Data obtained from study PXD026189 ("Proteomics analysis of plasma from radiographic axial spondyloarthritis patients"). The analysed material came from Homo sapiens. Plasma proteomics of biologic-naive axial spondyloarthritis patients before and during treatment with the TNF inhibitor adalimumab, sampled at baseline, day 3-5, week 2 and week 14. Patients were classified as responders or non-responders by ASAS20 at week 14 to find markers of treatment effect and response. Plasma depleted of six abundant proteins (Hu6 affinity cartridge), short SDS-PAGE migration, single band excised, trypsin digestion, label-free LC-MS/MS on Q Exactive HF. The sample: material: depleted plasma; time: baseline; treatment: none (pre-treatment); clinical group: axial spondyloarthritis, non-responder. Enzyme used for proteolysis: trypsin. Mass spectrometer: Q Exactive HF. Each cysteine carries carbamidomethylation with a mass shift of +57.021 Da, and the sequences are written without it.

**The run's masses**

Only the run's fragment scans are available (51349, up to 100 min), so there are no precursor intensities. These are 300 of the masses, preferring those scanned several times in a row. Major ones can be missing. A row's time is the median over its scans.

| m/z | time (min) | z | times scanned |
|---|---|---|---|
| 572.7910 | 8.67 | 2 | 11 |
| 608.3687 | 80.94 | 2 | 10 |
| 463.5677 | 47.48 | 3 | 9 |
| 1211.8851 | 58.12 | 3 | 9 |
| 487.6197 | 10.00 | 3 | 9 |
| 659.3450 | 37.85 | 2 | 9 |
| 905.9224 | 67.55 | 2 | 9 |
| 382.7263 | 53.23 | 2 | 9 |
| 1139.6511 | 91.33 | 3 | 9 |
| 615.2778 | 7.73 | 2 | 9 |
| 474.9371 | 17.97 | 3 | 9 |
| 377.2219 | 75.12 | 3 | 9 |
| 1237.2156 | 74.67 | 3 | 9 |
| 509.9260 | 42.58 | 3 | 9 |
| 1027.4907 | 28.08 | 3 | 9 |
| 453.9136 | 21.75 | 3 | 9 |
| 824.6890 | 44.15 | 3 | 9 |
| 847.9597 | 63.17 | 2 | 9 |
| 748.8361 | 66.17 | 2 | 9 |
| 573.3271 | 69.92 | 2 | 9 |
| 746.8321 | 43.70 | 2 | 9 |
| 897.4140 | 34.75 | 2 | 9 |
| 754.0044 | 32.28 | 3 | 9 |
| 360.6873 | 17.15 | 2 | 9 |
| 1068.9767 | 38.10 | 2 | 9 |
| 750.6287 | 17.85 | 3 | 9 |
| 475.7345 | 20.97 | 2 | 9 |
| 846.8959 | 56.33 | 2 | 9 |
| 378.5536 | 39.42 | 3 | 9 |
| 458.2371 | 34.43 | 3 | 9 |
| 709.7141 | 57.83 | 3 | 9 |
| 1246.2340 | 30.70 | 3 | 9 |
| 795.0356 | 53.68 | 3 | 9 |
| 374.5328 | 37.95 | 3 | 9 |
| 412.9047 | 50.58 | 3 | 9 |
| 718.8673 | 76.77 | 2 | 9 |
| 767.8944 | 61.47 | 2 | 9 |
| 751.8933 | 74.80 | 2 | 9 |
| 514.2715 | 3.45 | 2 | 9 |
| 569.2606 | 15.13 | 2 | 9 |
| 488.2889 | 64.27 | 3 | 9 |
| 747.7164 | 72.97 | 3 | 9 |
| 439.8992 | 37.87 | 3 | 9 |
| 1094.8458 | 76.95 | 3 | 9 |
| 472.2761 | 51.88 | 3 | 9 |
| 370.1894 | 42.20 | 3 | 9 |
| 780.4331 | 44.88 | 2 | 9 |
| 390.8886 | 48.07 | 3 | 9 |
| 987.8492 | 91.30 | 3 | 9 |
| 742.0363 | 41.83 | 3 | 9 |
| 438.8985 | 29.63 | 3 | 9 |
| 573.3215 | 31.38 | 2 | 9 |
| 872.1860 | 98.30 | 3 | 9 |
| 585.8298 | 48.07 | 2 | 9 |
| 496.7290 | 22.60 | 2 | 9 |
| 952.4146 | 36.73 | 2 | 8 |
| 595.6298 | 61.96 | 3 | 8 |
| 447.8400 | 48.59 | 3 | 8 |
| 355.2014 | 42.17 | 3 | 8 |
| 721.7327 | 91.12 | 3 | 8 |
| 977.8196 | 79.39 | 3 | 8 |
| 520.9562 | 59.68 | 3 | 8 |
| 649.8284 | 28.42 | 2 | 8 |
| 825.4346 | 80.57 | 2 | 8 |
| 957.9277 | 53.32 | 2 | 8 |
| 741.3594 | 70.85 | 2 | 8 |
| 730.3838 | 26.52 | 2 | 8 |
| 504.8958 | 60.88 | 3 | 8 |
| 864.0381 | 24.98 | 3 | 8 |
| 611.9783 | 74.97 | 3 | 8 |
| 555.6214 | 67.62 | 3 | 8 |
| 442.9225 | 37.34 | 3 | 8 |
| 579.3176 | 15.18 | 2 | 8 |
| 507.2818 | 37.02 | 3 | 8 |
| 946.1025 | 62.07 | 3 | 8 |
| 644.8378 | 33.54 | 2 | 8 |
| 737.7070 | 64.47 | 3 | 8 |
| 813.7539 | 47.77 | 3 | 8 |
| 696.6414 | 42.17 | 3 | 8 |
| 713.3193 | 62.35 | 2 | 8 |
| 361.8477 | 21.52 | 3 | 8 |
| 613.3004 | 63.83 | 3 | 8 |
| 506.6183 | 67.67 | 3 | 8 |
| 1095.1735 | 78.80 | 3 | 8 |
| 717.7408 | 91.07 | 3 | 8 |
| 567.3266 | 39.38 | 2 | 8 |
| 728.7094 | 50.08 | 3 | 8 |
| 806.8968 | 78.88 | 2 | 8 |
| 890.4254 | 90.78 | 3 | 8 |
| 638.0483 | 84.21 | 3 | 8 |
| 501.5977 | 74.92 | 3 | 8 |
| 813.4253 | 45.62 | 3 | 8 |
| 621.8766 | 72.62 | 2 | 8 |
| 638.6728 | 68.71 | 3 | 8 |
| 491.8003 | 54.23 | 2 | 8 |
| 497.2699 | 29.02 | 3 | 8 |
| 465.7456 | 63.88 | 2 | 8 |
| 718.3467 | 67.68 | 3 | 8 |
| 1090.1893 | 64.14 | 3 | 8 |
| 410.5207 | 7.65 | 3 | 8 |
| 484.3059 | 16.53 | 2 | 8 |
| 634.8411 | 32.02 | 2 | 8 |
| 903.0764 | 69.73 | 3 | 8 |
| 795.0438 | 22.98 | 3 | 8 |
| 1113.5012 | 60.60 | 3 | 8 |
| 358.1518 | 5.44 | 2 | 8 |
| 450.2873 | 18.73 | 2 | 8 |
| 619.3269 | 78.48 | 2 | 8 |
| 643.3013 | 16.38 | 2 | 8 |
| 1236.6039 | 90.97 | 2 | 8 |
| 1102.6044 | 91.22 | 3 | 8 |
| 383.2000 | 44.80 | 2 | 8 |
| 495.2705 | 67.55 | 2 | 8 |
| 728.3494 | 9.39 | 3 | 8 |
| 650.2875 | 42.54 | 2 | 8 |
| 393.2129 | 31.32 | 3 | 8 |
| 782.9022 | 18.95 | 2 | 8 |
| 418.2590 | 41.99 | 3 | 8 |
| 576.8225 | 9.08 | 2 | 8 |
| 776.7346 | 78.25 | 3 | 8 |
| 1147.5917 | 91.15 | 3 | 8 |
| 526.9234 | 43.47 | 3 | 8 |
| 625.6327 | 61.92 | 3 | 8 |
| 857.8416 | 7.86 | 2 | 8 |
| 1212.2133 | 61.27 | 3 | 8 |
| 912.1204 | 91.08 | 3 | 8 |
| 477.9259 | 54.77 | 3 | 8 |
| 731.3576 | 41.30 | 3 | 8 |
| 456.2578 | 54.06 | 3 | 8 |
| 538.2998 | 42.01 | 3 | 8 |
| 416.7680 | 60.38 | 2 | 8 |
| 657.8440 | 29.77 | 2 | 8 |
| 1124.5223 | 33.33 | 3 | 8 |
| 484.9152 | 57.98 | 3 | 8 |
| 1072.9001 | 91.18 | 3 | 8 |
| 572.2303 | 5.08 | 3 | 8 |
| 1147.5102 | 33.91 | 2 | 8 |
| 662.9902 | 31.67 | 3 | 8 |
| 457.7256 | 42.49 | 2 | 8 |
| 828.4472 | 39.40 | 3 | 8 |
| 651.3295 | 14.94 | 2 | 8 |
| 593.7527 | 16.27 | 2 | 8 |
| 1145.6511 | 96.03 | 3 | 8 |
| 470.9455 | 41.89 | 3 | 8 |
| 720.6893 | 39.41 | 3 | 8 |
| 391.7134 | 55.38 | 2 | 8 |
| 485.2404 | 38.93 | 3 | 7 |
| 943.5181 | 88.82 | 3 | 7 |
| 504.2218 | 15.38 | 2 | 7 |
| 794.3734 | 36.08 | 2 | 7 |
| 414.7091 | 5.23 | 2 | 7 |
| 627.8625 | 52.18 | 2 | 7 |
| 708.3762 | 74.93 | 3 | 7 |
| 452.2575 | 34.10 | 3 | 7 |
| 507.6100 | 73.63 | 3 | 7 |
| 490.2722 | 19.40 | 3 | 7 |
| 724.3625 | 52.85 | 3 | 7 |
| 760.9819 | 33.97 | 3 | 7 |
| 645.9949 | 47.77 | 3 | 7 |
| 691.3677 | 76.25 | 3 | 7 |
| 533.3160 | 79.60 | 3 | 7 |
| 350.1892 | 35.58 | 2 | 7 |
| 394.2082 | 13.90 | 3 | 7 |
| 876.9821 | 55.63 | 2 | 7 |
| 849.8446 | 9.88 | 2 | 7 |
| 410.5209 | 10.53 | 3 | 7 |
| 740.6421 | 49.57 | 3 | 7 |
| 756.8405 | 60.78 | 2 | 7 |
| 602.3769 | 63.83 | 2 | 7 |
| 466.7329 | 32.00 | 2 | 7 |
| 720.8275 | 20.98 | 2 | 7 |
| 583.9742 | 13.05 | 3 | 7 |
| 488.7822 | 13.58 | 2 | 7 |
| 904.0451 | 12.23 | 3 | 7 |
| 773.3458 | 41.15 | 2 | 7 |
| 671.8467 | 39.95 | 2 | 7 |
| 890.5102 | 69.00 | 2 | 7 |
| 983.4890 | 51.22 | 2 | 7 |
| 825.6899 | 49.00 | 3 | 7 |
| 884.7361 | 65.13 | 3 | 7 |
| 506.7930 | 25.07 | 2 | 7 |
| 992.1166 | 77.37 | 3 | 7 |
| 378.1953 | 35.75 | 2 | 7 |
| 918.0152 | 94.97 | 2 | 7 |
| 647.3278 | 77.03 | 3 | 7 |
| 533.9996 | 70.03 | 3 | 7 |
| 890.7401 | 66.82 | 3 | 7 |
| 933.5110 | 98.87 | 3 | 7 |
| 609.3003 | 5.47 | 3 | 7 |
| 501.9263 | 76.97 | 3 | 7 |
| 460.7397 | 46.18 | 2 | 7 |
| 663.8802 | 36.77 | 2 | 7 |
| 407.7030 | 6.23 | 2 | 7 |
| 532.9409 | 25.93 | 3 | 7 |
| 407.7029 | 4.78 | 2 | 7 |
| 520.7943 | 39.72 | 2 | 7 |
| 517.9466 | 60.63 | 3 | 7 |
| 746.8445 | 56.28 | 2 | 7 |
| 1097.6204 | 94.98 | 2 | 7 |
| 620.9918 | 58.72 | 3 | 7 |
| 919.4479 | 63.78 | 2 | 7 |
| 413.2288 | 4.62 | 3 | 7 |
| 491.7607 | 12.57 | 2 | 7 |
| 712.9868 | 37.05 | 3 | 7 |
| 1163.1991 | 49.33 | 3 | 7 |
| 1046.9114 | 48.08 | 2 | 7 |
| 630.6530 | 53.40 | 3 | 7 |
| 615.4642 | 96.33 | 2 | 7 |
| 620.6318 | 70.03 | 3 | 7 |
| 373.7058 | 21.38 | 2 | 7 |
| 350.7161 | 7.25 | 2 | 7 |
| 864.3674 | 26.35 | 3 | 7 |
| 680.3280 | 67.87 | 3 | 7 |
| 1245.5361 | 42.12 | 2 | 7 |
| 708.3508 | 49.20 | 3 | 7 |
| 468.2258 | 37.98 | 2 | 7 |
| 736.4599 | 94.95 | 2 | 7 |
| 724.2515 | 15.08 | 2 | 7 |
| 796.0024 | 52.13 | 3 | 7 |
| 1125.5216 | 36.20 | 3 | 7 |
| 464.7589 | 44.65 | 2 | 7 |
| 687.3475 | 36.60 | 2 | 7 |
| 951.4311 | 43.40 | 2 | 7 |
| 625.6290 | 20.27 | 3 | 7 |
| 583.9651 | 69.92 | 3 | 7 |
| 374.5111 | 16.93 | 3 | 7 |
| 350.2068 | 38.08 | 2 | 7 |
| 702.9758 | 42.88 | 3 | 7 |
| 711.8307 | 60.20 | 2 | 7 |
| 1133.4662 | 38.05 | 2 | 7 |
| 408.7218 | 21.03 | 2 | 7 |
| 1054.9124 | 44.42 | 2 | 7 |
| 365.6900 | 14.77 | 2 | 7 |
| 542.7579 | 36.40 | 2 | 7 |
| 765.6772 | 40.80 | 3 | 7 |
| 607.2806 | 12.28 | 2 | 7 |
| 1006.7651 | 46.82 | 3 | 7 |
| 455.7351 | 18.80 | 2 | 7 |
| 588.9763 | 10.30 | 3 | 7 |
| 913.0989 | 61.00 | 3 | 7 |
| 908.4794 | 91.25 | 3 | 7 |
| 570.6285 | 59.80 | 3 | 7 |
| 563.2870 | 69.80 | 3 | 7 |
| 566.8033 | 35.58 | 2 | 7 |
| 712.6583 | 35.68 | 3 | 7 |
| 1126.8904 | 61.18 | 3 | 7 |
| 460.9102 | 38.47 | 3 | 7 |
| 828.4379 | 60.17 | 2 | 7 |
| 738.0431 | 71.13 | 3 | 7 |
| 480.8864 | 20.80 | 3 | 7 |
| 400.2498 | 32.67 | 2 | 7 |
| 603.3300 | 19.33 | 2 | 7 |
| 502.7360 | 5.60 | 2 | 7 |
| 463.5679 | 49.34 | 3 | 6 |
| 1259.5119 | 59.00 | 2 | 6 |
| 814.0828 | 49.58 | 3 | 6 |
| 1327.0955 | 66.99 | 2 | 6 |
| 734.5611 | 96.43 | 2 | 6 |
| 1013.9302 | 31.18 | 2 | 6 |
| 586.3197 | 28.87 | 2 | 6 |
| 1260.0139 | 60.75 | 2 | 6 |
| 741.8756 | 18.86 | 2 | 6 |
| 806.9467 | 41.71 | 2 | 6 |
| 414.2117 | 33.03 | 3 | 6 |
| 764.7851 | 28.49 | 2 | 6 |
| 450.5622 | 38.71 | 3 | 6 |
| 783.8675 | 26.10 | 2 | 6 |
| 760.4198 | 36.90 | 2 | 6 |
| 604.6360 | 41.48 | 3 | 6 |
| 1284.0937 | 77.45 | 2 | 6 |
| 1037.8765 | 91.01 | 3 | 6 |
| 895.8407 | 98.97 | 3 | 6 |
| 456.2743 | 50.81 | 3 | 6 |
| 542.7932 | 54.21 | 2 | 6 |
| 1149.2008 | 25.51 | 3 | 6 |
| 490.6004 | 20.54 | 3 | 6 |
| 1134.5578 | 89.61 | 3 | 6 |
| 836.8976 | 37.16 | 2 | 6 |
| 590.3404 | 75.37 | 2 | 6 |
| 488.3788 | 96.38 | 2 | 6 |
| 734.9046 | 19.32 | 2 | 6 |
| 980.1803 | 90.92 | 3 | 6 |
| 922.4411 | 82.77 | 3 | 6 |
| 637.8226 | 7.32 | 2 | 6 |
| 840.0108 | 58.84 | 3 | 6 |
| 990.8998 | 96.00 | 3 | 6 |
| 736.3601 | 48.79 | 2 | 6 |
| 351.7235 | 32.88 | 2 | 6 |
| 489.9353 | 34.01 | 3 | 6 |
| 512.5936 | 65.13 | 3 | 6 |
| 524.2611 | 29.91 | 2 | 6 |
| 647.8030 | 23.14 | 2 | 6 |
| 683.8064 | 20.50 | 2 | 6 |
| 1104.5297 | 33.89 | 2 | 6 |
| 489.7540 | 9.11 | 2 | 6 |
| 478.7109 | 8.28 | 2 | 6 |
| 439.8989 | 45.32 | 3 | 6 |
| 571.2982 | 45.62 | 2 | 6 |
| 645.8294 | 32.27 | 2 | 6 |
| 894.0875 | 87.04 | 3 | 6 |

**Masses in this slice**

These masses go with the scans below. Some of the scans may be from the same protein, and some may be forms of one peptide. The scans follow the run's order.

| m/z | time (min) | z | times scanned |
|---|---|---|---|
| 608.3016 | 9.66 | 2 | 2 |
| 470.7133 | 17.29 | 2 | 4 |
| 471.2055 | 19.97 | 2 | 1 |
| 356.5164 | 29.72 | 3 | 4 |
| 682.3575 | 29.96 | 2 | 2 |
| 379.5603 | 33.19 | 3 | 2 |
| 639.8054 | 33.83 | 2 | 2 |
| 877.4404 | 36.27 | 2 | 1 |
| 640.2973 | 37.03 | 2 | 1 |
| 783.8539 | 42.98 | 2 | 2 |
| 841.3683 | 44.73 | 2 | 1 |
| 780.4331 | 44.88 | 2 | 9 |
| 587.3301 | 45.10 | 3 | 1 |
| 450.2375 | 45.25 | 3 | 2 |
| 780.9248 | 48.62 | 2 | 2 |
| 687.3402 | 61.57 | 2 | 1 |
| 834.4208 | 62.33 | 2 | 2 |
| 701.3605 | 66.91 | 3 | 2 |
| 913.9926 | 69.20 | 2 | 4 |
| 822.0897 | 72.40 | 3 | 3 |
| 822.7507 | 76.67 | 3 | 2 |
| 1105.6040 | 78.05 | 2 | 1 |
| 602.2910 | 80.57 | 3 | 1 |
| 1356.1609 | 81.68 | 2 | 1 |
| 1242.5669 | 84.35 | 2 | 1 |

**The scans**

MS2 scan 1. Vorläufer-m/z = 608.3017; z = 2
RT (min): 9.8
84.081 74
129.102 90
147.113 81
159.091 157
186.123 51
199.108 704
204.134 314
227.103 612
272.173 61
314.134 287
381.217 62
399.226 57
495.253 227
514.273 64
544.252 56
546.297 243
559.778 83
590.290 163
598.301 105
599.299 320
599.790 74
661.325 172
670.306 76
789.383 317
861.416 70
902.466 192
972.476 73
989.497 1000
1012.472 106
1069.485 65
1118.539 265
Leading candidate: PESLQDRGEGK
How sure: 0.99
From: Plasma protease C1 inhibitor (SERPING1, P05155)
Fragment ions: 989.497 -> y9, 199.108 -> a2, 227.103 -> b2, 599.299 -> prec-H2O^2, 789.383 -> y7, 204.134 -> y2, 314.134 -> b3, 1118.539 -> y10, 546.297 -> y5, 495.253 -> y9^2, 902.466 -> y8, 661.325 -> y6, 1012.472 -> b9, 129.102 -> y1-H2O, 559.778 -> y10^2, 147.113 -> y1, 670.306 -> b6, 84.081 -> immonium K-NH3, 599.790 -> prec-NH3^2, 972.476 -> y9-NH3, 1069.485 -> b10, 186.123 -> y2-H2O

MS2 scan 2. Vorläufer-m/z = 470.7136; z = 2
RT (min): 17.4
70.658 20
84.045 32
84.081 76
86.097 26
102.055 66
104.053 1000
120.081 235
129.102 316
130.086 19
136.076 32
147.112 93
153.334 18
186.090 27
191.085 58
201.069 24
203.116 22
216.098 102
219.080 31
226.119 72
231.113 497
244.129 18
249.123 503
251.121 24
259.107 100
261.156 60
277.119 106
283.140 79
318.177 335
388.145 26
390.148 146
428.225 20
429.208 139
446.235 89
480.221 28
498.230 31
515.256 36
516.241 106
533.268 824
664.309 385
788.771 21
Leading candidate: EFMSQGNK
How sure: 0.99
From: Complement C1r subcomponent (C1R, P00736)
Fragment ions: 104.053 -> immonium M, 533.268 -> y5, 249.123 -> a2, 664.309 -> y6, 318.177 -> y3, 129.102 -> y1-H2O, 120.081 -> immonium F, 390.148 -> b3-H2O, 429.208 -> y4-NH3, 277.119 -> b2, 516.241 -> y5-NH3, 216.098 -> int SQ, 259.107 -> b2-H2O, 147.112 -> y1, 446.235 -> y4, 84.081 -> immonium K-NH3, 102.055 -> a1, 261.156 -> y2, 191.085 -> int MS-CO, 515.256 -> y5-H2O, 84.045 -> immonium E-H2O, 219.080 -> int MS, 201.069 -> int MS-H2O, 428.225 -> y4-H2O, 130.086 -> y1-NH3, 244.129 -> y2-NH3

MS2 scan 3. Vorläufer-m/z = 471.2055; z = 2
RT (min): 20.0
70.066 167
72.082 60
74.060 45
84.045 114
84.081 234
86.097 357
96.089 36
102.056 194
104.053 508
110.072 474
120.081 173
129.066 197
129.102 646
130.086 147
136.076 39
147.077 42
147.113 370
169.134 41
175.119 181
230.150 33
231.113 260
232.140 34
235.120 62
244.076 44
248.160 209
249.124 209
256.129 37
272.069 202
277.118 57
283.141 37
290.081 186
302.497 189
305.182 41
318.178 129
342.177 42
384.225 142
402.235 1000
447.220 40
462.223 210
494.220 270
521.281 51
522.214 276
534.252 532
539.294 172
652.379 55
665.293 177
Compared with scan 2, this peptide measures about 0.98 Da heavier. Shared peaks include scan 2's b2, y1 and y3. Shifted by that mass: that scan's y4 to 447.220, y5 to 534.252, y6 to 665.293.
Leading candidate: EFMSQ(deam)GNK
How sure: 0.95
Also possible: EFMSQGN(deam)K - 0.05
From: Complement C1r subcomponent (C1R, P00736)
Fragment ions, taking the likeliest candidate: 129.102 -> y1-H2O, 534.252 -> y5, 104.053 -> immonium M, 147.113 -> y1, 84.081 -> immonium K-NH3, 249.124 -> a2, 102.056 -> a1, 665.293 -> y6, 120.081 -> immonium F, 130.086 -> y1-NH3, 318.178 -> y3, 84.045 -> immonium E-H2O, 277.118 -> b2, 447.220 -> y4

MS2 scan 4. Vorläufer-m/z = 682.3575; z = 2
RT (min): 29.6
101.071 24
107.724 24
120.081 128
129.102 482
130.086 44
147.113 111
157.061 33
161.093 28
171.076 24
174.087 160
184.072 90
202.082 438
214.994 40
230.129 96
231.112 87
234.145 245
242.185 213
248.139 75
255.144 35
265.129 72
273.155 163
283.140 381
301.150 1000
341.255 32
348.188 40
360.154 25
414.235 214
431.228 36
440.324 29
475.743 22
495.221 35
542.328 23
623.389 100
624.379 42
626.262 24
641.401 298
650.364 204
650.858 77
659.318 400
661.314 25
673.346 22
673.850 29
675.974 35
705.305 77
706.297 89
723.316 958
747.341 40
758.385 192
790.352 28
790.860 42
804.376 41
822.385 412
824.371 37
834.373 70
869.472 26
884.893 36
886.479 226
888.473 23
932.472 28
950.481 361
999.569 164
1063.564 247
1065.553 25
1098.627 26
Leading candidate: NSVIKVPMM(ox)NSK
How sure: 0.95
Also possible: NSVIKVPM(ox)MNSK - 0.05
From: Plasma protease C1 inhibitor (SERPING1, P05155)
Fragment ions, taking the likeliest candidate: 301.150 -> b3, 723.316 -> y6, 129.102 -> y1-H2O, 202.082 -> b2, 822.385 -> y7, 659.318 -> y6-CH4SO, 283.140 -> b3-H2O, 950.481 -> y8, 641.401 -> b6, 1063.564 -> y9, 234.145 -> y2, 886.479 -> y8-CH4SO, 414.235 -> b4, 242.185 -> int IK, 758.385 -> y7-CH4SO, 999.569 -> y9-CH4SO, 273.155 -> a3, 174.087 -> a2, 147.113 -> y1, 623.389 -> b6-H2O, 184.072 -> b2-H2O, 706.297 -> y6-NH3, 705.305 -> y6-H2O, 130.086 -> y1-NH3, 804.376 -> y7-H2O, 348.188 -> y3, 431.228 -> y4-CH4SO, 495.221 -> y4, 341.255 -> int VIK, 440.324 -> int VIKV, 673.850 -> prec-NH3^2, 932.472 -> y8-H2O, 1098.627 -> y10-CH4SO, 626.262 -> y5, 542.328 -> b5, 673.346 -> prec-H2O^2, 475.743 -> y8^2

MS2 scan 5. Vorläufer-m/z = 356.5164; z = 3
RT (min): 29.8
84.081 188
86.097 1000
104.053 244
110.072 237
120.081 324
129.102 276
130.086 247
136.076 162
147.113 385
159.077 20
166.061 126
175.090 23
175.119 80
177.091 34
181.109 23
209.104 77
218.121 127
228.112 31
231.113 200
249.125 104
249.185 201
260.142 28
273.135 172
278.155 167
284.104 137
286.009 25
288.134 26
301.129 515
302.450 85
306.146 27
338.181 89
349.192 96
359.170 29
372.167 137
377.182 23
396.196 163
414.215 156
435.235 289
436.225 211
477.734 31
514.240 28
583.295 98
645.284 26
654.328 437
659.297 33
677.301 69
Leading candidate: LYHAFSAMK
How sure: 0.99
From: Plasma protease C1 inhibitor (SERPING1, P05155)
Fragment ions: 86.097 -> immonium L/I, 301.129 -> int YH, 654.328 -> y6, 147.113 -> y1, 120.081 -> immonium F, 129.102 -> y1-H2O, 130.086 -> y1-NH3, 104.053 -> immonium M, 110.072 -> immonium H, 436.225 -> y4, 84.081 -> immonium K-NH3, 273.135 -> int YH-CO, 278.155 -> y2, 396.196 -> y7^2, 136.076 -> immonium Y, 414.215 -> b3, 372.167 -> int YHA, 583.295 -> y5, 349.192 -> y3, 209.104 -> int HA, 477.734 -> y8^2, 260.142 -> y2-H2O, 306.146 -> int AFS, 288.134 -> int AFS-H2O, 377.182 -> int AFSA, 181.109 -> int HA-CO, 159.077 -> int SA

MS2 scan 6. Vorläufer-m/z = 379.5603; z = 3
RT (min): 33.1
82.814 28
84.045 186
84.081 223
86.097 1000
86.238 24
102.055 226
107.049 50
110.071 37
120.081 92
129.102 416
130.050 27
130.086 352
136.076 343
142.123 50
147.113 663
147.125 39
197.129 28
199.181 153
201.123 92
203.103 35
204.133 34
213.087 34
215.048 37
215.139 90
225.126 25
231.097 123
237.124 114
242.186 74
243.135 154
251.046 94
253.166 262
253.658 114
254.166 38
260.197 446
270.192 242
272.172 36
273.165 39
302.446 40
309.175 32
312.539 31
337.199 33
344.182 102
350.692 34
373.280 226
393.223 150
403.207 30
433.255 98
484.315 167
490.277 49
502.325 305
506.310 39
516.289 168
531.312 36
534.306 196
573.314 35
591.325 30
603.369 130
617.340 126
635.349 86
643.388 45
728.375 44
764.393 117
Leading candidate: LRYTTEIIK
How sure: 0.99
From: Complement C1r subcomponent (C1R, P00736)
Fragment ions: 86.097 -> immonium L/I, 147.113 -> y1, 260.197 -> y2, 129.102 -> y1-H2O, 130.086 -> y1-NH3, 136.076 -> immonium Y, 502.325 -> y4, 253.166 -> b2-NH3, 270.192 -> b2, 102.055 -> immonium E, 373.280 -> y3, 84.081 -> immonium K-NH3, 534.306 -> b4, 84.045 -> immonium E-H2O, 516.289 -> b4-H2O, 484.315 -> y4-H2O, 243.135 -> int EI, 603.369 -> y5, 617.340 -> b5-H2O, 231.097 -> int TE, 764.393 -> b6, 344.182 -> int TEI, 433.255 -> b3, 215.139 -> int EI-CO, 635.349 -> b5, 242.186 -> y2-H2O, 506.310 -> a4, 203.103 -> int TT, 213.087 -> int TE-H2O, 309.175 -> b5-H2O^2

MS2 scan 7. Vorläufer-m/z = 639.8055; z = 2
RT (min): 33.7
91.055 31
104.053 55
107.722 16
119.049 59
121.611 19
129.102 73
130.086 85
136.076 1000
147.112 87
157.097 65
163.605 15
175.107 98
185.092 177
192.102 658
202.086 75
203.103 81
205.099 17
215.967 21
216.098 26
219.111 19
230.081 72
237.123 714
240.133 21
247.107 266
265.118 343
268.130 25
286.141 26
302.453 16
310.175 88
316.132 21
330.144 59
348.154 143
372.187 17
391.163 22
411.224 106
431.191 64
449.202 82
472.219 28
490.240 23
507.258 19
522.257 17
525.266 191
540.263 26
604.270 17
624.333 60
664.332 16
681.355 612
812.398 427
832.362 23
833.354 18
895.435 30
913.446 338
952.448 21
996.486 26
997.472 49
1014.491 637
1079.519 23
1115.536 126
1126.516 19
Leading candidate: YTTTMGVNTYK
How sure: 0.99
From: Complement C1r subcomponent (C1R, P00736)
Fragment ions: 136.076 -> immonium Y, 237.123 -> a2, 1014.491 -> y9, 681.355 -> y6, 812.398 -> y7, 265.118 -> b2, 913.446 -> y8, 247.107 -> b2-H2O, 525.266 -> y4, 185.092 -> int TT-H2O, 348.154 -> b3-H2O, 1115.536 -> y10, 411.224 -> y3, 175.107 -> int TT-CO, 310.175 -> y2, 147.112 -> y1, 130.086 -> y1-NH3, 449.202 -> b4-H2O, 203.103 -> int TT, 129.102 -> y1-H2O, 157.097 -> int GV, 624.333 -> y5, 104.053 -> immonium M, 997.472 -> y9-NH3, 895.435 -> y8-H2O, 996.486 -> y9-H2O, 216.098 -> int NT, 391.163 -> int TTMG, 507.258 -> y4-H2O, 372.187 -> int GVNT, 664.332 -> y6-NH3

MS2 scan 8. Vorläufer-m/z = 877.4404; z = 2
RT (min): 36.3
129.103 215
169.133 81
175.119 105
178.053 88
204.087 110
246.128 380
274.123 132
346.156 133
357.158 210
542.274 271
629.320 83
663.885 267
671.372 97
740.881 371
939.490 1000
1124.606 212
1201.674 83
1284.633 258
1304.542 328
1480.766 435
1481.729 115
Leading candidate: CLPVCGKPVNPVEQ(deam)R
How sure: 0.85
Also possible: anything else - 0.15
From: Complement C1r subcomponent (C1R, P00736)
Fragment ions: 939.490 -> y8, 1480.766 -> y13, 246.128 -> a2, 740.881 -> y13^2, 542.274 -> int PVCGK, 1284.633 -> y11, 1124.606 -> y10, 357.158 -> int PVC, 346.156 -> int CGK, 274.123 -> b2, 175.119 -> y1, 629.320 -> y5

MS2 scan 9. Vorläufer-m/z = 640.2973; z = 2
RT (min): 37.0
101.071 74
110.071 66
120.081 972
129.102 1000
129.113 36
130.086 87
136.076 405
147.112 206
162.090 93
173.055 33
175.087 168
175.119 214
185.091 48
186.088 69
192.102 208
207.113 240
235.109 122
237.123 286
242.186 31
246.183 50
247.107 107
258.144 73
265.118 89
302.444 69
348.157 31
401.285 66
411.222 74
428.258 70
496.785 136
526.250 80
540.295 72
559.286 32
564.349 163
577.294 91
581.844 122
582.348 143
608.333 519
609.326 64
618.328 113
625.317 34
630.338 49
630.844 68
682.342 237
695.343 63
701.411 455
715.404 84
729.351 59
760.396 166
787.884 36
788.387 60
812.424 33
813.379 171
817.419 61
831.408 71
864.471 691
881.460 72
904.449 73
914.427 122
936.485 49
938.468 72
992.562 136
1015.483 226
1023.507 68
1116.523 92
Against scan 7, this peptide measures about 0.98 Da heavier. Shared peaks include that scan's b2, y1 and y3. Shifted by that mass: scan 7's y4 to 526.250, y5 to 625.317, y6 to 682.342, y7 to 813.379, y8 to 914.427.
Leading candidate: YTTTMGVN(deam)TYK
How sure: 0.99
From: Complement C1r subcomponent (C1R, P00736)
Fragment ions: 129.102 -> y1-H2O, 136.076 -> immonium Y, 237.123 -> a2, 682.342 -> y6, 1015.483 -> y9, 147.112 -> y1, 813.379 -> y7, 914.427 -> y8, 247.107 -> b2-H2O, 1116.523 -> y10, 265.118 -> b2, 130.086 -> y1-NH3, 526.250 -> y4, 411.222 -> y3, 625.317 -> y5, 348.157 -> b3-H2O

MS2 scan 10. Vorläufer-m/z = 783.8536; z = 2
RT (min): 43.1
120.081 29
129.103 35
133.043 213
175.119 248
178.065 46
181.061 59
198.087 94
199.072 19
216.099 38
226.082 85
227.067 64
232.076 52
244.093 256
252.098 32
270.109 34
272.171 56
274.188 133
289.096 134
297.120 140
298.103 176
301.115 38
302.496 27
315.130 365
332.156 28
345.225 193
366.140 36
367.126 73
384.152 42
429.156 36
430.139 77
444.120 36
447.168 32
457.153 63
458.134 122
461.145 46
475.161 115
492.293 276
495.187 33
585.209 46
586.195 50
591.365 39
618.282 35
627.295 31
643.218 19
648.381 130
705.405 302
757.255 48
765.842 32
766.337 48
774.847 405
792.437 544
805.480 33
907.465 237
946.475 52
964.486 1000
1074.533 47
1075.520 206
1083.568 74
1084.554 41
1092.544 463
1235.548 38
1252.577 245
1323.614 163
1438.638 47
Leading candidate: QDACQGDSGGVFAVR
How sure: 0.99
From: Complement C1r subcomponent (C1R, P00736)
Fragment ions: 964.486 -> y10, 792.437 -> y8, 1092.544 -> y11, 774.847 -> prec-H2O^2, 315.130 -> b3, 705.405 -> y7, 492.293 -> y4, 244.093 -> b2, 175.119 -> y1, 1252.577 -> y12, 907.465 -> y9, 133.043 -> immonium C(cam), 1075.520 -> y11-NH3, 345.225 -> y3, 298.103 -> b3-NH3, 1323.614 -> y13, 297.120 -> b3-H2O, 289.096 -> int CQ, 274.188 -> y2, 648.381 -> y6, 458.134 -> b4-NH3, 475.161 -> b4, 226.082 -> b2-H2O, 227.067 -> b2-NH3, 457.153 -> b4-H2O, 946.475 -> y10-H2O, 232.076 -> int AC, 586.195 -> b5-NH3, 757.255 -> b7-H2O, 1074.533 -> y11-H2O, 1438.638 -> y14, 585.209 -> b5-H2O, 461.145 -> int CQGD, 591.365 -> y5, 216.099 -> a2, 301.115 -> int QGD, 1235.548 -> y12-NH3, 618.282 -> y12-NH3^2, 447.168 -> a4, 120.081 -> immonium F, 643.218 -> b6-NH3

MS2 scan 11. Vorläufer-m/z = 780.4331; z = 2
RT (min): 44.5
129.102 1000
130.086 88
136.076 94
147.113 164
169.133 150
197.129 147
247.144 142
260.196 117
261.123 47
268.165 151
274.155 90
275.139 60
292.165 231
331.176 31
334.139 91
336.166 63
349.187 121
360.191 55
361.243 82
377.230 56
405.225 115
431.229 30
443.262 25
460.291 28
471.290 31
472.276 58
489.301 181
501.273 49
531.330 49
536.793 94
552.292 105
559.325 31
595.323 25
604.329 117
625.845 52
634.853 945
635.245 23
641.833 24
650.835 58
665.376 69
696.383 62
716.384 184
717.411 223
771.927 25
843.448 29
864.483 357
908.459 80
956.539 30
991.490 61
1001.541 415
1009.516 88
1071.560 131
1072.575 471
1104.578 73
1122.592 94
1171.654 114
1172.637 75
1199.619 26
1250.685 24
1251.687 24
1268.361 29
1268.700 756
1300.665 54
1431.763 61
Leading candidate: KYPVAHFIDQTLK
How sure: 0.99
From: Plasma protease C1 inhibitor (SERPING1, P05155)
Fragment ions: 129.102 -> y1-H2O, 634.853 -> y11^2, 1268.700 -> y11, 1072.575 -> y9, 1001.541 -> y8, 864.483 -> y7, 292.165 -> b2, 717.411 -> y6, 716.384 -> y12^2, 489.301 -> y4, 147.113 -> y1, 268.165 -> int PVA, 169.133 -> int PV-CO, 197.129 -> int PV, 1071.560 -> b9, 260.196 -> y2, 604.329 -> y5, 405.225 -> int PVAH, 1171.654 -> y10, 552.292 -> int PVAHF, 536.793 -> y9^2, 136.076 -> immonium Y, 274.155 -> b2-H2O, 130.086 -> y1-NH3, 361.243 -> y3, 665.376 -> int PVAHFI, 696.383 -> b6, 1431.763 -> y12, 275.139 -> b2-NH3, 472.276 -> y4-NH3, 650.835 -> b11^2, 360.191 -> int YPV, 1300.665 -> b11, 625.845 -> y11-H2O^2, 501.273 -> y8^2, 531.330 -> a5, 261.123 -> int YP, 471.290 -> y4-H2O, 559.325 -> b5, 431.229 -> int YPVA, 956.539 -> b8, 843.448 -> b7, 1199.619 -> b10, 641.833 -> b11-H2O^2, 1251.687 -> y11-H2O+i, 1250.685 -> y11-H2O

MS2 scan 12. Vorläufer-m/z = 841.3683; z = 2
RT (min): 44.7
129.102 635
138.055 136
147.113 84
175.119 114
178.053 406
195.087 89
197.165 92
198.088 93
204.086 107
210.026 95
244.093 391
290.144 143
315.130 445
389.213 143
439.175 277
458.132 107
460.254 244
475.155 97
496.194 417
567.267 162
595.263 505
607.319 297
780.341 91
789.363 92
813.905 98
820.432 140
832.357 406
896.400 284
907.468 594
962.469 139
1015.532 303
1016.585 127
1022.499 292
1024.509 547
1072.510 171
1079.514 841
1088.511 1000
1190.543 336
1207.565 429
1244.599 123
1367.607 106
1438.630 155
Compared with scan 10, this peptide measures about 115.03 Da heavier. Shared peaks include that scan's b2, b3 and b4. Moved by the same mass: that scan's y1 to 290.144 (y2 here), y2 to 389.213 (y3 here), y3 to 460.254 (y4 here), y4 to 607.319 (y5 here), y7 to 820.432 (y8 here).
Leading candidate: QDACQGDSGGVFAVRD
How sure: 0.99
From: Complement C1r subcomponent (C1R, P00736)
Fragment ions: 1079.514 -> y11, 907.468 -> y9, 315.130 -> b3, 1207.565 -> y12, 832.357 -> prec-H2O^2, 244.093 -> b2, 1190.543 -> y12-NH3, 607.319 -> y5, 1022.499 -> y10, 460.254 -> y4, 1438.630 -> y14, 389.213 -> y3, 290.144 -> y2, 820.432 -> y8, 458.132 -> b4-NH3, 1367.607 -> y13, 475.155 -> b4

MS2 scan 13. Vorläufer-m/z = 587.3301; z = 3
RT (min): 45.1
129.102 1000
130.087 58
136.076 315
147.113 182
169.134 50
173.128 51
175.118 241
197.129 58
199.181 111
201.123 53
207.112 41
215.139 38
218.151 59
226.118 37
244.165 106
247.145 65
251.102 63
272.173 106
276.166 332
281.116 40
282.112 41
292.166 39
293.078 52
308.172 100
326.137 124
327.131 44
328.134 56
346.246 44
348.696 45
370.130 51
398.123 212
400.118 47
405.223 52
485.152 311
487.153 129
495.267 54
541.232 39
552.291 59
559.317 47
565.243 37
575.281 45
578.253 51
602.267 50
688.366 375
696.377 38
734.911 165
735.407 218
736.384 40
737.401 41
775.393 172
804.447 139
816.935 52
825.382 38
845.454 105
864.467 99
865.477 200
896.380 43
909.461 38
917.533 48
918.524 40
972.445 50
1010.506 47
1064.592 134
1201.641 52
Relative to scan 11, the neutral mass is about 200.12 Da heavier. The peaks in common include that scan's b2, b5, b6 and y1. Shifted by that mass, divided by the ion's charge: scan 11's y5 to 804.447 (y7 here), y6 to 917.533 (y8 here), y7 to 1064.592 (y9 here), y11^2 to 734.911 (y13^2 here).
Leading candidate: KYPVAHFIDQ(deam)TLKAK
How sure: 0.95
From: Plasma protease C1 inhibitor (SERPING1, P05155)
Fragment ions: 129.102 -> y1-H2O, 136.076 -> immonium Y, 735.407 -> y13^2+i, 147.113 -> y1, 734.911 -> y13^2, 804.447 -> y7, 1064.592 -> y9, 308.172 -> int VAH, 218.151 -> y2, 552.291 -> int PVAHF, 130.087 -> y1-NH3, 201.123 -> y2-NH3, 405.223 -> int PVAH, 917.533 -> y8, 559.317 -> b5, 348.696 -> b6^2, 346.246 -> y3, 292.166 -> b2, 696.377 -> b6

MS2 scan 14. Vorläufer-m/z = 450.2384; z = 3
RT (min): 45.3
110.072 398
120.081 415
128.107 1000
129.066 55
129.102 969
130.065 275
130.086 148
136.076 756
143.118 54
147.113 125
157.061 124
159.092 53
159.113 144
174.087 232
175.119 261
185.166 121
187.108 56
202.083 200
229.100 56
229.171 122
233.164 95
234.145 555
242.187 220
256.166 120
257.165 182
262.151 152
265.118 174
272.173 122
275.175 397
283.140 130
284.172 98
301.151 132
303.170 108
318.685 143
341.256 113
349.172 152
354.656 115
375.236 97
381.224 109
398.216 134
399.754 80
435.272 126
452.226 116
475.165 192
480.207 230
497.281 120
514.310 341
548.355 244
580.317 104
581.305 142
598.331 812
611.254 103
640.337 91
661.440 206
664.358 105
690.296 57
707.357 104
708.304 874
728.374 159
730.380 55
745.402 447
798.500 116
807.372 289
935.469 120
Compared with scan 4, this peptide measures about 15.01 Da lighter. The peaks in common include scan 4's b2, b3, y1 and y2. Moved by the same mass: scan 4's y5 to 611.254, y6 to 708.304, y7 to 807.372, y8 to 935.469.
Leading candidate: NSVIKVPMMN(deam)SK
How sure: 0.99
From: Plasma protease C1 inhibitor (SERPING1, P05155)
Fragment ions: 129.102 -> y1-H2O, 708.304 -> y6, 234.145 -> y2, 807.372 -> y7, 174.087 -> a2, 202.083 -> b2, 475.165 -> int PMMN(deam), 349.172 -> y3, 130.086 -> y1-NH3, 301.151 -> b3, 283.140 -> b3-H2O, 147.113 -> y1, 935.469 -> y8, 354.656 -> y6^2, 341.256 -> int VIK, 611.254 -> y5, 690.296 -> y6-H2O

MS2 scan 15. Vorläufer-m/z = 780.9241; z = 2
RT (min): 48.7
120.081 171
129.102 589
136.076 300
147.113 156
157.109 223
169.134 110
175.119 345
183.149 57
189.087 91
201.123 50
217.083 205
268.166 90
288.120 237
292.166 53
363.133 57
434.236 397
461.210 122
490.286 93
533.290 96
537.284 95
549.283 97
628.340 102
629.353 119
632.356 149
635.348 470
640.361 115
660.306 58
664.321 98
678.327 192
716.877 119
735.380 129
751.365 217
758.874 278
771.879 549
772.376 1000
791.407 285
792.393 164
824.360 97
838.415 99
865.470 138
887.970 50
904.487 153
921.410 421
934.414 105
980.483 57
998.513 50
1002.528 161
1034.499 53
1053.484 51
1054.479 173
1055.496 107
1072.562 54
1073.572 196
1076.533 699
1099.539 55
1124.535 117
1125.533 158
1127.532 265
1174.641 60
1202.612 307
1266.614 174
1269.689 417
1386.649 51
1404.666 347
Compared with scan 11, this peptide measures about 0.98 Da heavier. The peaks in common include that scan's b2 and y1. Shifted by that mass, divided by the ion's charge: that scan's y4 to 490.286, y7 to 865.470, y8 to 1002.528, y9 to 1073.572, y9^2 to 537.284.
Leading candidate: KYPVAHFIDQ(deam)TLK
How sure: 0.95
From: Plasma protease C1 inhibitor (SERPING1, P05155)
Fragment ions: 129.102 -> y1-H2O, 635.348 -> y11^2, 1269.689 -> y11, 136.076 -> immonium Y, 1073.572 -> y9, 120.081 -> immonium F, 1002.528 -> y8, 147.113 -> y1, 865.470 -> y7, 716.877 -> y12^2, 537.284 -> y9^2, 490.286 -> y4, 292.166 -> b2

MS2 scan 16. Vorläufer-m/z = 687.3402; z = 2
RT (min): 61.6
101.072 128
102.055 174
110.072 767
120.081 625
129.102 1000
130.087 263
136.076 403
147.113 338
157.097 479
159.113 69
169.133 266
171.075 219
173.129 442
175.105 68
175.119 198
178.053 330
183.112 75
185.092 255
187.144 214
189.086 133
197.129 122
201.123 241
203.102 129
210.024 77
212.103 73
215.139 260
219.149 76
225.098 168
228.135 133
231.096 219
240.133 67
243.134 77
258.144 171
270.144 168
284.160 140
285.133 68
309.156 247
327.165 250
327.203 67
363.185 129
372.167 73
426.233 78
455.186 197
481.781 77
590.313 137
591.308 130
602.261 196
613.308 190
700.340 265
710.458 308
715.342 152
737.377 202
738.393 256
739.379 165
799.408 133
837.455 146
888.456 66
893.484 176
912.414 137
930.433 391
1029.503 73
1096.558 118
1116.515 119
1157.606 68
Leading candidate: GVTSVSQIFHSPD
How sure: 0.99
From: Plasma protease C1 inhibitor (SERPING1, P05155)
Fragment ions: 129.102 -> a2, 110.072 -> immonium H, 120.081 -> immonium F, 157.097 -> b2, 930.433 -> y8, 327.165 -> b4-H2O, 231.096 -> y2, 455.186 -> y4, 602.261 -> y5, 258.144 -> b3, 715.342 -> y6, 912.414 -> y8-H2O, 101.072 -> immonium Q, 1116.515 -> y10, 426.233 -> b5-H2O, 1029.503 -> y9, 372.167 -> int FHS, 240.133 -> b3-H2O

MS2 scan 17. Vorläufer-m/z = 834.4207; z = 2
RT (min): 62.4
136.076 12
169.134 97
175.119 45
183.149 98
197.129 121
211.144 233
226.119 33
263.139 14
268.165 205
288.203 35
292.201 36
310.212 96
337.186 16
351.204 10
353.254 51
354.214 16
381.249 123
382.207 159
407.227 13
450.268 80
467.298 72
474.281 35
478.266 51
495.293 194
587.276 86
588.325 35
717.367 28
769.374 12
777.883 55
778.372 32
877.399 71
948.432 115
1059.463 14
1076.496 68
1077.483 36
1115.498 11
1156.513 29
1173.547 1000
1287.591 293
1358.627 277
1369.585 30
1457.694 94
Leading candidate: LPVANPQACENWLR
How sure: 0.99
From: Complement C1r subcomponent (C1R, P00736)
Fragment ions: 1173.547 -> y9, 1287.591 -> y10, 1358.627 -> y11, 211.144 -> b2, 268.165 -> int PVA, 495.293 -> b5, 382.207 -> int PVAN, 381.249 -> b4, 197.129 -> int PV, 948.432 -> y7, 183.149 -> a2, 169.134 -> int PV-CO, 310.212 -> b3, 1457.694 -> y12, 587.276 -> y9^2, 467.298 -> a5, 877.399 -> y6, 1076.496 -> y8, 777.883 -> y13^2, 478.266 -> b5-NH3, 353.254 -> a4, 175.119 -> y1, 292.201 -> b3-H2O, 288.203 -> y2, 588.325 -> y4, 474.281 -> y3, 226.119 -> int PQ, 1156.513 -> y9-NH3, 717.367 -> y5, 1059.463 -> y8-NH3

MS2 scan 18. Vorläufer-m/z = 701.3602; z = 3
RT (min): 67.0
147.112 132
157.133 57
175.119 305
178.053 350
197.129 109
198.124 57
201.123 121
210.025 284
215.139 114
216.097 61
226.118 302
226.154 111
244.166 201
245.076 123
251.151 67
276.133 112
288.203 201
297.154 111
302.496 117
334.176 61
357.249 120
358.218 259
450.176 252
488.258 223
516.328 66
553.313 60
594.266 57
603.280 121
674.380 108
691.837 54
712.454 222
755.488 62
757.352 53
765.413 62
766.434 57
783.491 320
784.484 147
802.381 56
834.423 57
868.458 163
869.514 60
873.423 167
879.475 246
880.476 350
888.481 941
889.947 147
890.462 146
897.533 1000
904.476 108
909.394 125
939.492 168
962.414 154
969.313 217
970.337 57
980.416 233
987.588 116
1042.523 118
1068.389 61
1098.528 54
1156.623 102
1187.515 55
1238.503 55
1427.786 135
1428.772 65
Leading candidate: FVRLPVANPQACENW(diox)LR
How sure: 0.85
Also possible: anything else - 0.15
From: Complement C1r subcomponent (C1R, P00736)
Fragment ions: 897.533 -> b8, 783.491 -> b7, 175.119 -> y1, 980.416 -> y7, 712.454 -> b6, 288.203 -> y2, 962.414 -> y7-H2O, 909.394 -> y6, 603.280 -> y9^2, 297.154 -> int PQA, 516.328 -> b4, 553.313 -> b10-NH3^2, 594.266 -> y9-H2O^2, 1187.515 -> y9-H2O

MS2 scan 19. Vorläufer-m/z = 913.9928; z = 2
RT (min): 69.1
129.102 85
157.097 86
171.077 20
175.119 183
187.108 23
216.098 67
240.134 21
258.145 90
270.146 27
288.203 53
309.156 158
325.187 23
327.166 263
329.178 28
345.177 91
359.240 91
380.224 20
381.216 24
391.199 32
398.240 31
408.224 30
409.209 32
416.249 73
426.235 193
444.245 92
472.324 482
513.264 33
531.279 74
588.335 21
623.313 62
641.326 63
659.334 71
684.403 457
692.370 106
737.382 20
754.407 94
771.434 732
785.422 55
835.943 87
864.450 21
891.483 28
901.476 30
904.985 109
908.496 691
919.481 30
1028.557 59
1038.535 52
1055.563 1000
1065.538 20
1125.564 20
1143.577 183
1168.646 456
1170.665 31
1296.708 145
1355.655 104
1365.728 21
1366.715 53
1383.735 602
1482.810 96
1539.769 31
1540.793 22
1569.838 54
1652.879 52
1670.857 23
Compared with scan 16, the neutral mass is about 453.31 Da heavier. Recurring here: scan 16's b2 and b3. Moved by the same mass: scan 16's y2 to 684.403 (y6 here), y4 to 908.496 (y8 here), y5 to 1055.563 (y9 here), y6 to 1168.646 (y10 here), y8 to 1383.735 (y12 here).
Leading candidate: GVTSVSQIFHSPDLAIR
How sure: 0.99
From: Plasma protease C1 inhibitor (SERPING1, P05155)
Fragment ions: 1055.563 -> y9, 771.434 -> y7, 908.496 -> y8, 1383.735 -> y12, 472.324 -> y4, 684.403 -> y6, 1168.646 -> y10, 327.166 -> b4-H2O, 426.235 -> b5-H2O, 175.119 -> y1, 1143.577 -> b11, 1296.708 -> y11, 904.985 -> prec-H2O^2, 692.370 -> y12^2, 1355.655 -> b13, 1482.810 -> y13, 754.407 -> b8-H2O, 444.245 -> b5, 359.240 -> y3, 345.177 -> b4, 258.145 -> b3, 835.943 -> y15^2, 157.097 -> b2, 129.102 -> a2, 531.279 -> b6, 416.249 -> a5, 659.334 -> b7, 216.098 -> int SQ, 641.326 -> b7-H2O, 785.422 -> y14^2, 1569.838 -> y14, 1366.715 -> y12-NH3, 288.203 -> y2, 1038.535 -> b10-H2O, 513.264 -> b6-H2O, 1539.769 -> b15, 901.476 -> b9-H2O, 919.481 -> b9, 187.108 -> int SV, 1365.728 -> y12-H2O, 240.134 -> b3-H2O, 1125.564 -> b11-H2O

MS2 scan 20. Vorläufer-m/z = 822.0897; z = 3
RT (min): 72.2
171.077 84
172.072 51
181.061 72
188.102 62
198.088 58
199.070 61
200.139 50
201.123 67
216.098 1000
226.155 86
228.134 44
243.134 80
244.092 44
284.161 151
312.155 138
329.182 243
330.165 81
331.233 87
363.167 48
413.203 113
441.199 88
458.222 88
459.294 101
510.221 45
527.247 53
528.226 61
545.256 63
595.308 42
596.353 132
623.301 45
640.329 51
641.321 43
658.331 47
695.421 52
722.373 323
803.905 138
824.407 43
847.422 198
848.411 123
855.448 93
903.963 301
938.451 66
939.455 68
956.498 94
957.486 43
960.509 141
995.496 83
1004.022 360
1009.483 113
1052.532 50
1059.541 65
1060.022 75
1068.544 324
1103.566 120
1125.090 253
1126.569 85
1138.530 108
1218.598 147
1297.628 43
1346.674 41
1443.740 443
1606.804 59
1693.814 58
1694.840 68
Leading candidate: TNLESILSYPKDFTCVHQALK
How sure: 0.99
From: Plasma protease C1 inhibitor (SERPING1, P05155)
Fragment ions: 216.098 -> b2, 1443.740 -> y12, 1004.022 -> y17^2, 1068.544 -> y18^2, 722.373 -> y12^2, 903.963 -> y15^2, 1125.090 -> y19^2, 329.182 -> b3, 847.422 -> y14^2, 1218.598 -> y10, 960.509 -> y16^2, 803.905 -> y13^2, 312.155 -> b3-NH3, 596.353 -> y5, 1103.566 -> y9, 459.294 -> y4, 956.498 -> y8, 855.448 -> y7, 441.199 -> b4-NH3, 458.222 -> b4, 331.233 -> y3, 226.155 -> int PK, 330.165 -> int LES, 243.134 -> int LE, 1060.022 -> y18-NH3^2, 201.123 -> int SI, 1059.541 -> y18-H2O^2, 545.256 -> b5, 188.102 -> a2, 199.070 -> b2-NH3, 528.226 -> b5-NH3, 1606.804 -> y13, 198.088 -> b2-H2O, 527.247 -> b5-H2O, 695.421 -> y6, 640.329 -> b6-H2O, 200.139 -> int NL-CO, 228.134 -> int NL, 641.321 -> b6-NH3, 1346.674 -> y11

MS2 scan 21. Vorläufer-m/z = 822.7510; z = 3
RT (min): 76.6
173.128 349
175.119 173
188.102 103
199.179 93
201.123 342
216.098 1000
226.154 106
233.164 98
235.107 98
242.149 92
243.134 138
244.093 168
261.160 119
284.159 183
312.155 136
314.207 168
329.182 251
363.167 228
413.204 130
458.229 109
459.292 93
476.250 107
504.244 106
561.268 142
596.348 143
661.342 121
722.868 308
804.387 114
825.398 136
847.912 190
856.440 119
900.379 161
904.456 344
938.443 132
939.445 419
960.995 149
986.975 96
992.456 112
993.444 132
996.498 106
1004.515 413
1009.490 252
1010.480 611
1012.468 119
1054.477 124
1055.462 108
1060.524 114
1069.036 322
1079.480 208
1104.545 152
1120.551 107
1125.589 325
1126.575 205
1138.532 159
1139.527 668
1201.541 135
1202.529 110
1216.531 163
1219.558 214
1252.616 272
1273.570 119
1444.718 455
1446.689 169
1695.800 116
Leading candidate: TNLESILSYPKDFTCVHQ(deam)ALK selected as M+1
How sure: 0.90
From: Plasma protease C1 inhibitor (SERPING1, P05155)
Fragment ions: 216.098 -> b2, 1444.718 -> y12, 1004.515 -> y17^2, 904.456 -> y15^2, 1125.589 -> y19^2, 1069.036 -> y18^2, 722.868 -> y12^2, 329.182 -> b3, 1219.558 -> y10, 847.912 -> y14^2, 314.207 -> y3-NH3, 1104.545 -> y9, 960.995 -> y16^2, 312.155 -> b3-NH3, 856.440 -> y7, 804.387 -> y13^2, 1060.524 -> y18-NH3^2, 1202.529 -> y10-NH3, 458.229 -> b4, 476.250 -> int SYPK, 504.244 -> int YPKD, 188.102 -> a2

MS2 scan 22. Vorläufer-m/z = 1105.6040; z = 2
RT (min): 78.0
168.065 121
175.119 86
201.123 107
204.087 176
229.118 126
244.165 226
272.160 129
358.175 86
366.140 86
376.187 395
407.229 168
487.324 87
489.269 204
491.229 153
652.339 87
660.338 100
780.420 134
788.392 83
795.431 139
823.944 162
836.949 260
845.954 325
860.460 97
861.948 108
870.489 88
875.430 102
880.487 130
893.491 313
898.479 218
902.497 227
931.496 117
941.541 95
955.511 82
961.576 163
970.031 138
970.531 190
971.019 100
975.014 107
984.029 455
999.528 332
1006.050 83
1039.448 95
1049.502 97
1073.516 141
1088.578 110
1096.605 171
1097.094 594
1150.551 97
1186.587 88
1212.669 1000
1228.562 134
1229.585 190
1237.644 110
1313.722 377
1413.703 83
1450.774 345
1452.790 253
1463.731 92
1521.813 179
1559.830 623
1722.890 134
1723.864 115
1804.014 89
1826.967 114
Leading candidate: GGGALLGDRWILTAAHTIYPK
How sure: 0.45
Also possible: GGGALLGDRWILTAAHTLYPK - 0.45
From: Complement C1r subcomponent (C1R, P00736) (or a close relative)
Fragment ions, taking the likeliest candidate: 1097.094 -> prec-NH3^2, 984.029 -> b19^2, 845.954 -> b17^2, 893.491 -> b18-H2O^2, 836.949 -> b17-H2O^2, 1452.790 -> b15, 902.497 -> b18^2, 244.165 -> y2, 407.229 -> y3, 795.431 -> b16^2

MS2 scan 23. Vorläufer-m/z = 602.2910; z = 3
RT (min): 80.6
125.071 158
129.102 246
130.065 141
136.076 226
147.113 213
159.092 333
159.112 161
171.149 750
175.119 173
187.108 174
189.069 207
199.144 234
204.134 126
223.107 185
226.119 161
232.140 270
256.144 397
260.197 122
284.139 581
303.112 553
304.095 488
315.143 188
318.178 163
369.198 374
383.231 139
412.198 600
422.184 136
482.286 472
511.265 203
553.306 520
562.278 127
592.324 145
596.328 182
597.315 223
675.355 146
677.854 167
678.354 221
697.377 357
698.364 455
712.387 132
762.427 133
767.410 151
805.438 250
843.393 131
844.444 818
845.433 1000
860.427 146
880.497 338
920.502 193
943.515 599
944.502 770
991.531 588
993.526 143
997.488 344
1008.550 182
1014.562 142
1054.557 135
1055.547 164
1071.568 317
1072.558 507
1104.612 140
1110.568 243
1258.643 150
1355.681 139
Leading candidate: MGNFPWQ(deam)VFTNIHGR
How sure: 0.75
Also possible: MGN(deam)FPWQVFTNIHGR - 0.10; MGNFPWQVFTN(deam)IHGR - 0.10
From: Complement C1r subcomponent (C1R, P00736)
Fragment ions, taking the likeliest candidate: 844.444 -> y7, 943.515 -> y8, 303.112 -> b3, 1072.558 -> y9, 482.286 -> y4, 369.198 -> y3, 697.377 -> y6, 159.092 -> immonium W, 232.140 -> y2, 678.354 -> y11^2, 189.069 -> b2, 596.328 -> y5, 175.119 -> y1, 1055.547 -> y9-NH3, 1258.643 -> y10, 1355.681 -> y11, 1054.557 -> y9-H2O

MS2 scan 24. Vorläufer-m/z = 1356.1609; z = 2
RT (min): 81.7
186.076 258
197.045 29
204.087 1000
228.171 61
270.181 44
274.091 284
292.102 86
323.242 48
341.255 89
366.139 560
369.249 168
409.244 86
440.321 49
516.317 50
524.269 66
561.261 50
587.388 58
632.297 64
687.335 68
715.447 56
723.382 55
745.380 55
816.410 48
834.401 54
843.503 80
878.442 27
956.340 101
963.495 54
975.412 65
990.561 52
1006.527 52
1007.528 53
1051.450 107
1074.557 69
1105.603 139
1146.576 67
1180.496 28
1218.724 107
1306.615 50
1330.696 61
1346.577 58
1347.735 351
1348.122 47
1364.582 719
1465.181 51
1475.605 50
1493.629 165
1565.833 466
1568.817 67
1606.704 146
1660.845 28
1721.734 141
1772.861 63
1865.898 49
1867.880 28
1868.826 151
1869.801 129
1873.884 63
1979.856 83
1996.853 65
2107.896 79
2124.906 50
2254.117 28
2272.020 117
Leading candidate: VKLVFQQFDLEPSEGCFYDYVK
How sure: 0.99
From: Complement C1r subcomponent (C1R, P00736)
Fragment ions: 1364.582 -> y11, 1347.735 -> b11, 1493.629 -> y12, 1868.826 -> y15, 1606.704 -> y13, 1721.734 -> y14, 1105.603 -> b9, 1051.450 -> y8, 341.255 -> b3, 409.244 -> y3, 1979.856 -> y16-NH3, 843.503 -> b7, 2107.896 -> y17-NH3, 687.335 -> y5, 524.269 -> y4, 1996.853 -> y16, 228.171 -> b2, 1330.696 -> b11-NH3, 587.388 -> b5, 1346.577 -> y11-H2O, 715.447 -> b6, 834.401 -> y6, 990.561 -> b8, 1475.605 -> y12-H2O, 2124.906 -> y17, 1306.615 -> y21^2, 440.321 -> b4, 323.242 -> b3-H2O, 1180.496 -> y9, 1660.845 -> b14

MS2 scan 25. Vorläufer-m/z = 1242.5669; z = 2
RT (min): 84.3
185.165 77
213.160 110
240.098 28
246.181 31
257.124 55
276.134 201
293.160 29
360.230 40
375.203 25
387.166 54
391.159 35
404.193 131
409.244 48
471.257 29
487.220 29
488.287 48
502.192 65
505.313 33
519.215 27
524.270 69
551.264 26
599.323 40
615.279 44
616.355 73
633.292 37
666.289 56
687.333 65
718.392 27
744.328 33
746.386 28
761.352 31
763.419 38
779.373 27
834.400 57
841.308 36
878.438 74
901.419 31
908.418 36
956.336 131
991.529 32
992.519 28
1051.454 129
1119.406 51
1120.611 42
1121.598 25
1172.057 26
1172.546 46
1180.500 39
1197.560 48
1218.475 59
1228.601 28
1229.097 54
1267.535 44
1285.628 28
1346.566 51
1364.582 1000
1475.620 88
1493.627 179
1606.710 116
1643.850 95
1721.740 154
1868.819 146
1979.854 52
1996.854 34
Compared with scan 24, this peptide measures about 227.19 Da lighter. The peaks in common include that scan's y8, y9, y11, y12, y13, y14, y15 and y16.
Leading candidate: LVFQQFDLEPSEGCFYDYVK
How sure: 0.90
From: Complement C1r subcomponent (C1R, P00736)
Fragment ions: 1364.582 -> y11, 276.134 -> int FQ, 1493.627 -> y12, 1721.740 -> y14, 1868.819 -> y15, 404.193 -> int FQQ, 1051.454 -> y8, 1606.710 -> y13, 213.160 -> b2, 1475.620 -> y12-H2O, 185.165 -> a2, 878.438 -> b7, 524.270 -> y4, 687.333 -> y5, 834.400 -> y6, 257.124 -> int QQ, 1979.854 -> y16-NH3, 1346.566 -> y11-H2O, 409.244 -> y3, 488.287 -> b4, 1267.535 -> y10, 599.323 -> b5-NH3, 360.230 -> b3, 1180.500 -> y9, 763.419 -> b6, 391.159 -> int QFD, 1996.854 -> y16, 991.529 -> b8, 246.181 -> y2, 471.257 -> b4-NH3, 746.386 -> b6-NH3, 551.264 -> int FQQF, 375.203 -> int VFQ

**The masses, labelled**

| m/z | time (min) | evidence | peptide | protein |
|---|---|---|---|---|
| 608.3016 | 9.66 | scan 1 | PESLQDRGEGK | SERPING1 |
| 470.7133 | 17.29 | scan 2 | EFMSQGNK | C1R |
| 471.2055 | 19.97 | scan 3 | EFMSQ(deam)GNK (site uncertain) | C1R |
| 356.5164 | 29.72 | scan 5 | LYHAFSAMK | SERPING1 |
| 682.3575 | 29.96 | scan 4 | NSVIKVPMM(ox)NSK (site uncertain) | SERPING1 |
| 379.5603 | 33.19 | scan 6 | LRYTTEIIK | C1R |
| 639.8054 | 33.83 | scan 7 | YTTTMGVNTYK | C1R |
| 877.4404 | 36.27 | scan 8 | CLPVCGKPVNPVEQ(deam)R | C1R |
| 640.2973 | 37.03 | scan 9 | YTTTMGVN(deam)TYK | C1R |
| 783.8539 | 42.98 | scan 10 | QDACQGDSGGVFAVR | C1R |
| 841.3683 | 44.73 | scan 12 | QDACQGDSGGVFAVRD | C1R |
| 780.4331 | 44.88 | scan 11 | KYPVAHFIDQTLK | SERPING1 |
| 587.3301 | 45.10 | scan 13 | KYPVAHFIDQ(deam)TLKAK | SERPING1 |
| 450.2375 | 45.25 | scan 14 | NSVIKVPMMN(deam)SK | SERPING1 |
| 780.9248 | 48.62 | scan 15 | KYPVAHFIDQ(deam)TLK | SERPING1 |
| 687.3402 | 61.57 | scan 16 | GVTSVSQIFHSPD | SERPING1 |
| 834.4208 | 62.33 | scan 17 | LPVANPQACENWLR | C1R |
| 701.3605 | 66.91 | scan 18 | FVRLPVANPQACENW(diox)LR | C1R |
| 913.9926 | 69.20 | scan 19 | GVTSVSQIFHSPDLAIR | SERPING1 |
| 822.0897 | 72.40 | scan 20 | TNLESILSYPKDFTCVHQALK | SERPING1 |
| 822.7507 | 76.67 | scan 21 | TNLESILSYPKDFTCVHQ(deam)ALK selected as M+1 | SERPING1 |
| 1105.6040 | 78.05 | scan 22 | GGGALLGDRWILTAAHTIYPK (I or L uncertain) | C1R (or a close relative) |
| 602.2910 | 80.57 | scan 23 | MGNFPWQ(deam)VFTNIHGR (site uncertain) | C1R |
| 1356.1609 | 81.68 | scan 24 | VKLVFQQFDLEPSEGCFYDYVK | C1R |
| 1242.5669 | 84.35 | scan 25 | LVFQQFDLEPSEGCFYDYVK | C1R |

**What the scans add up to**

- Scans 1, 4, 5, 11, 13, 14, 15, 16, 19, 20 and 21: 8 peptides of Plasma protease C1 inhibitor (SERPING1, P05155). These scans cover residues 34-44, 153-161, 191-211, 217-233 and 317-343 of its 500 residues.
- Scans 2, 3, 6, 7, 8, 9, 10, 12, 17, 18, 22, 23, 24 and 25: 12 peptides of Complement C1r subcomponent (C1R, P00736). These scans cover residues 56-77, 104-111, 300-308, 389-399, 447-461, 472-507, 609-625 and 647-662 of its 705 residues. 1 of the peptides could also come from a close relative.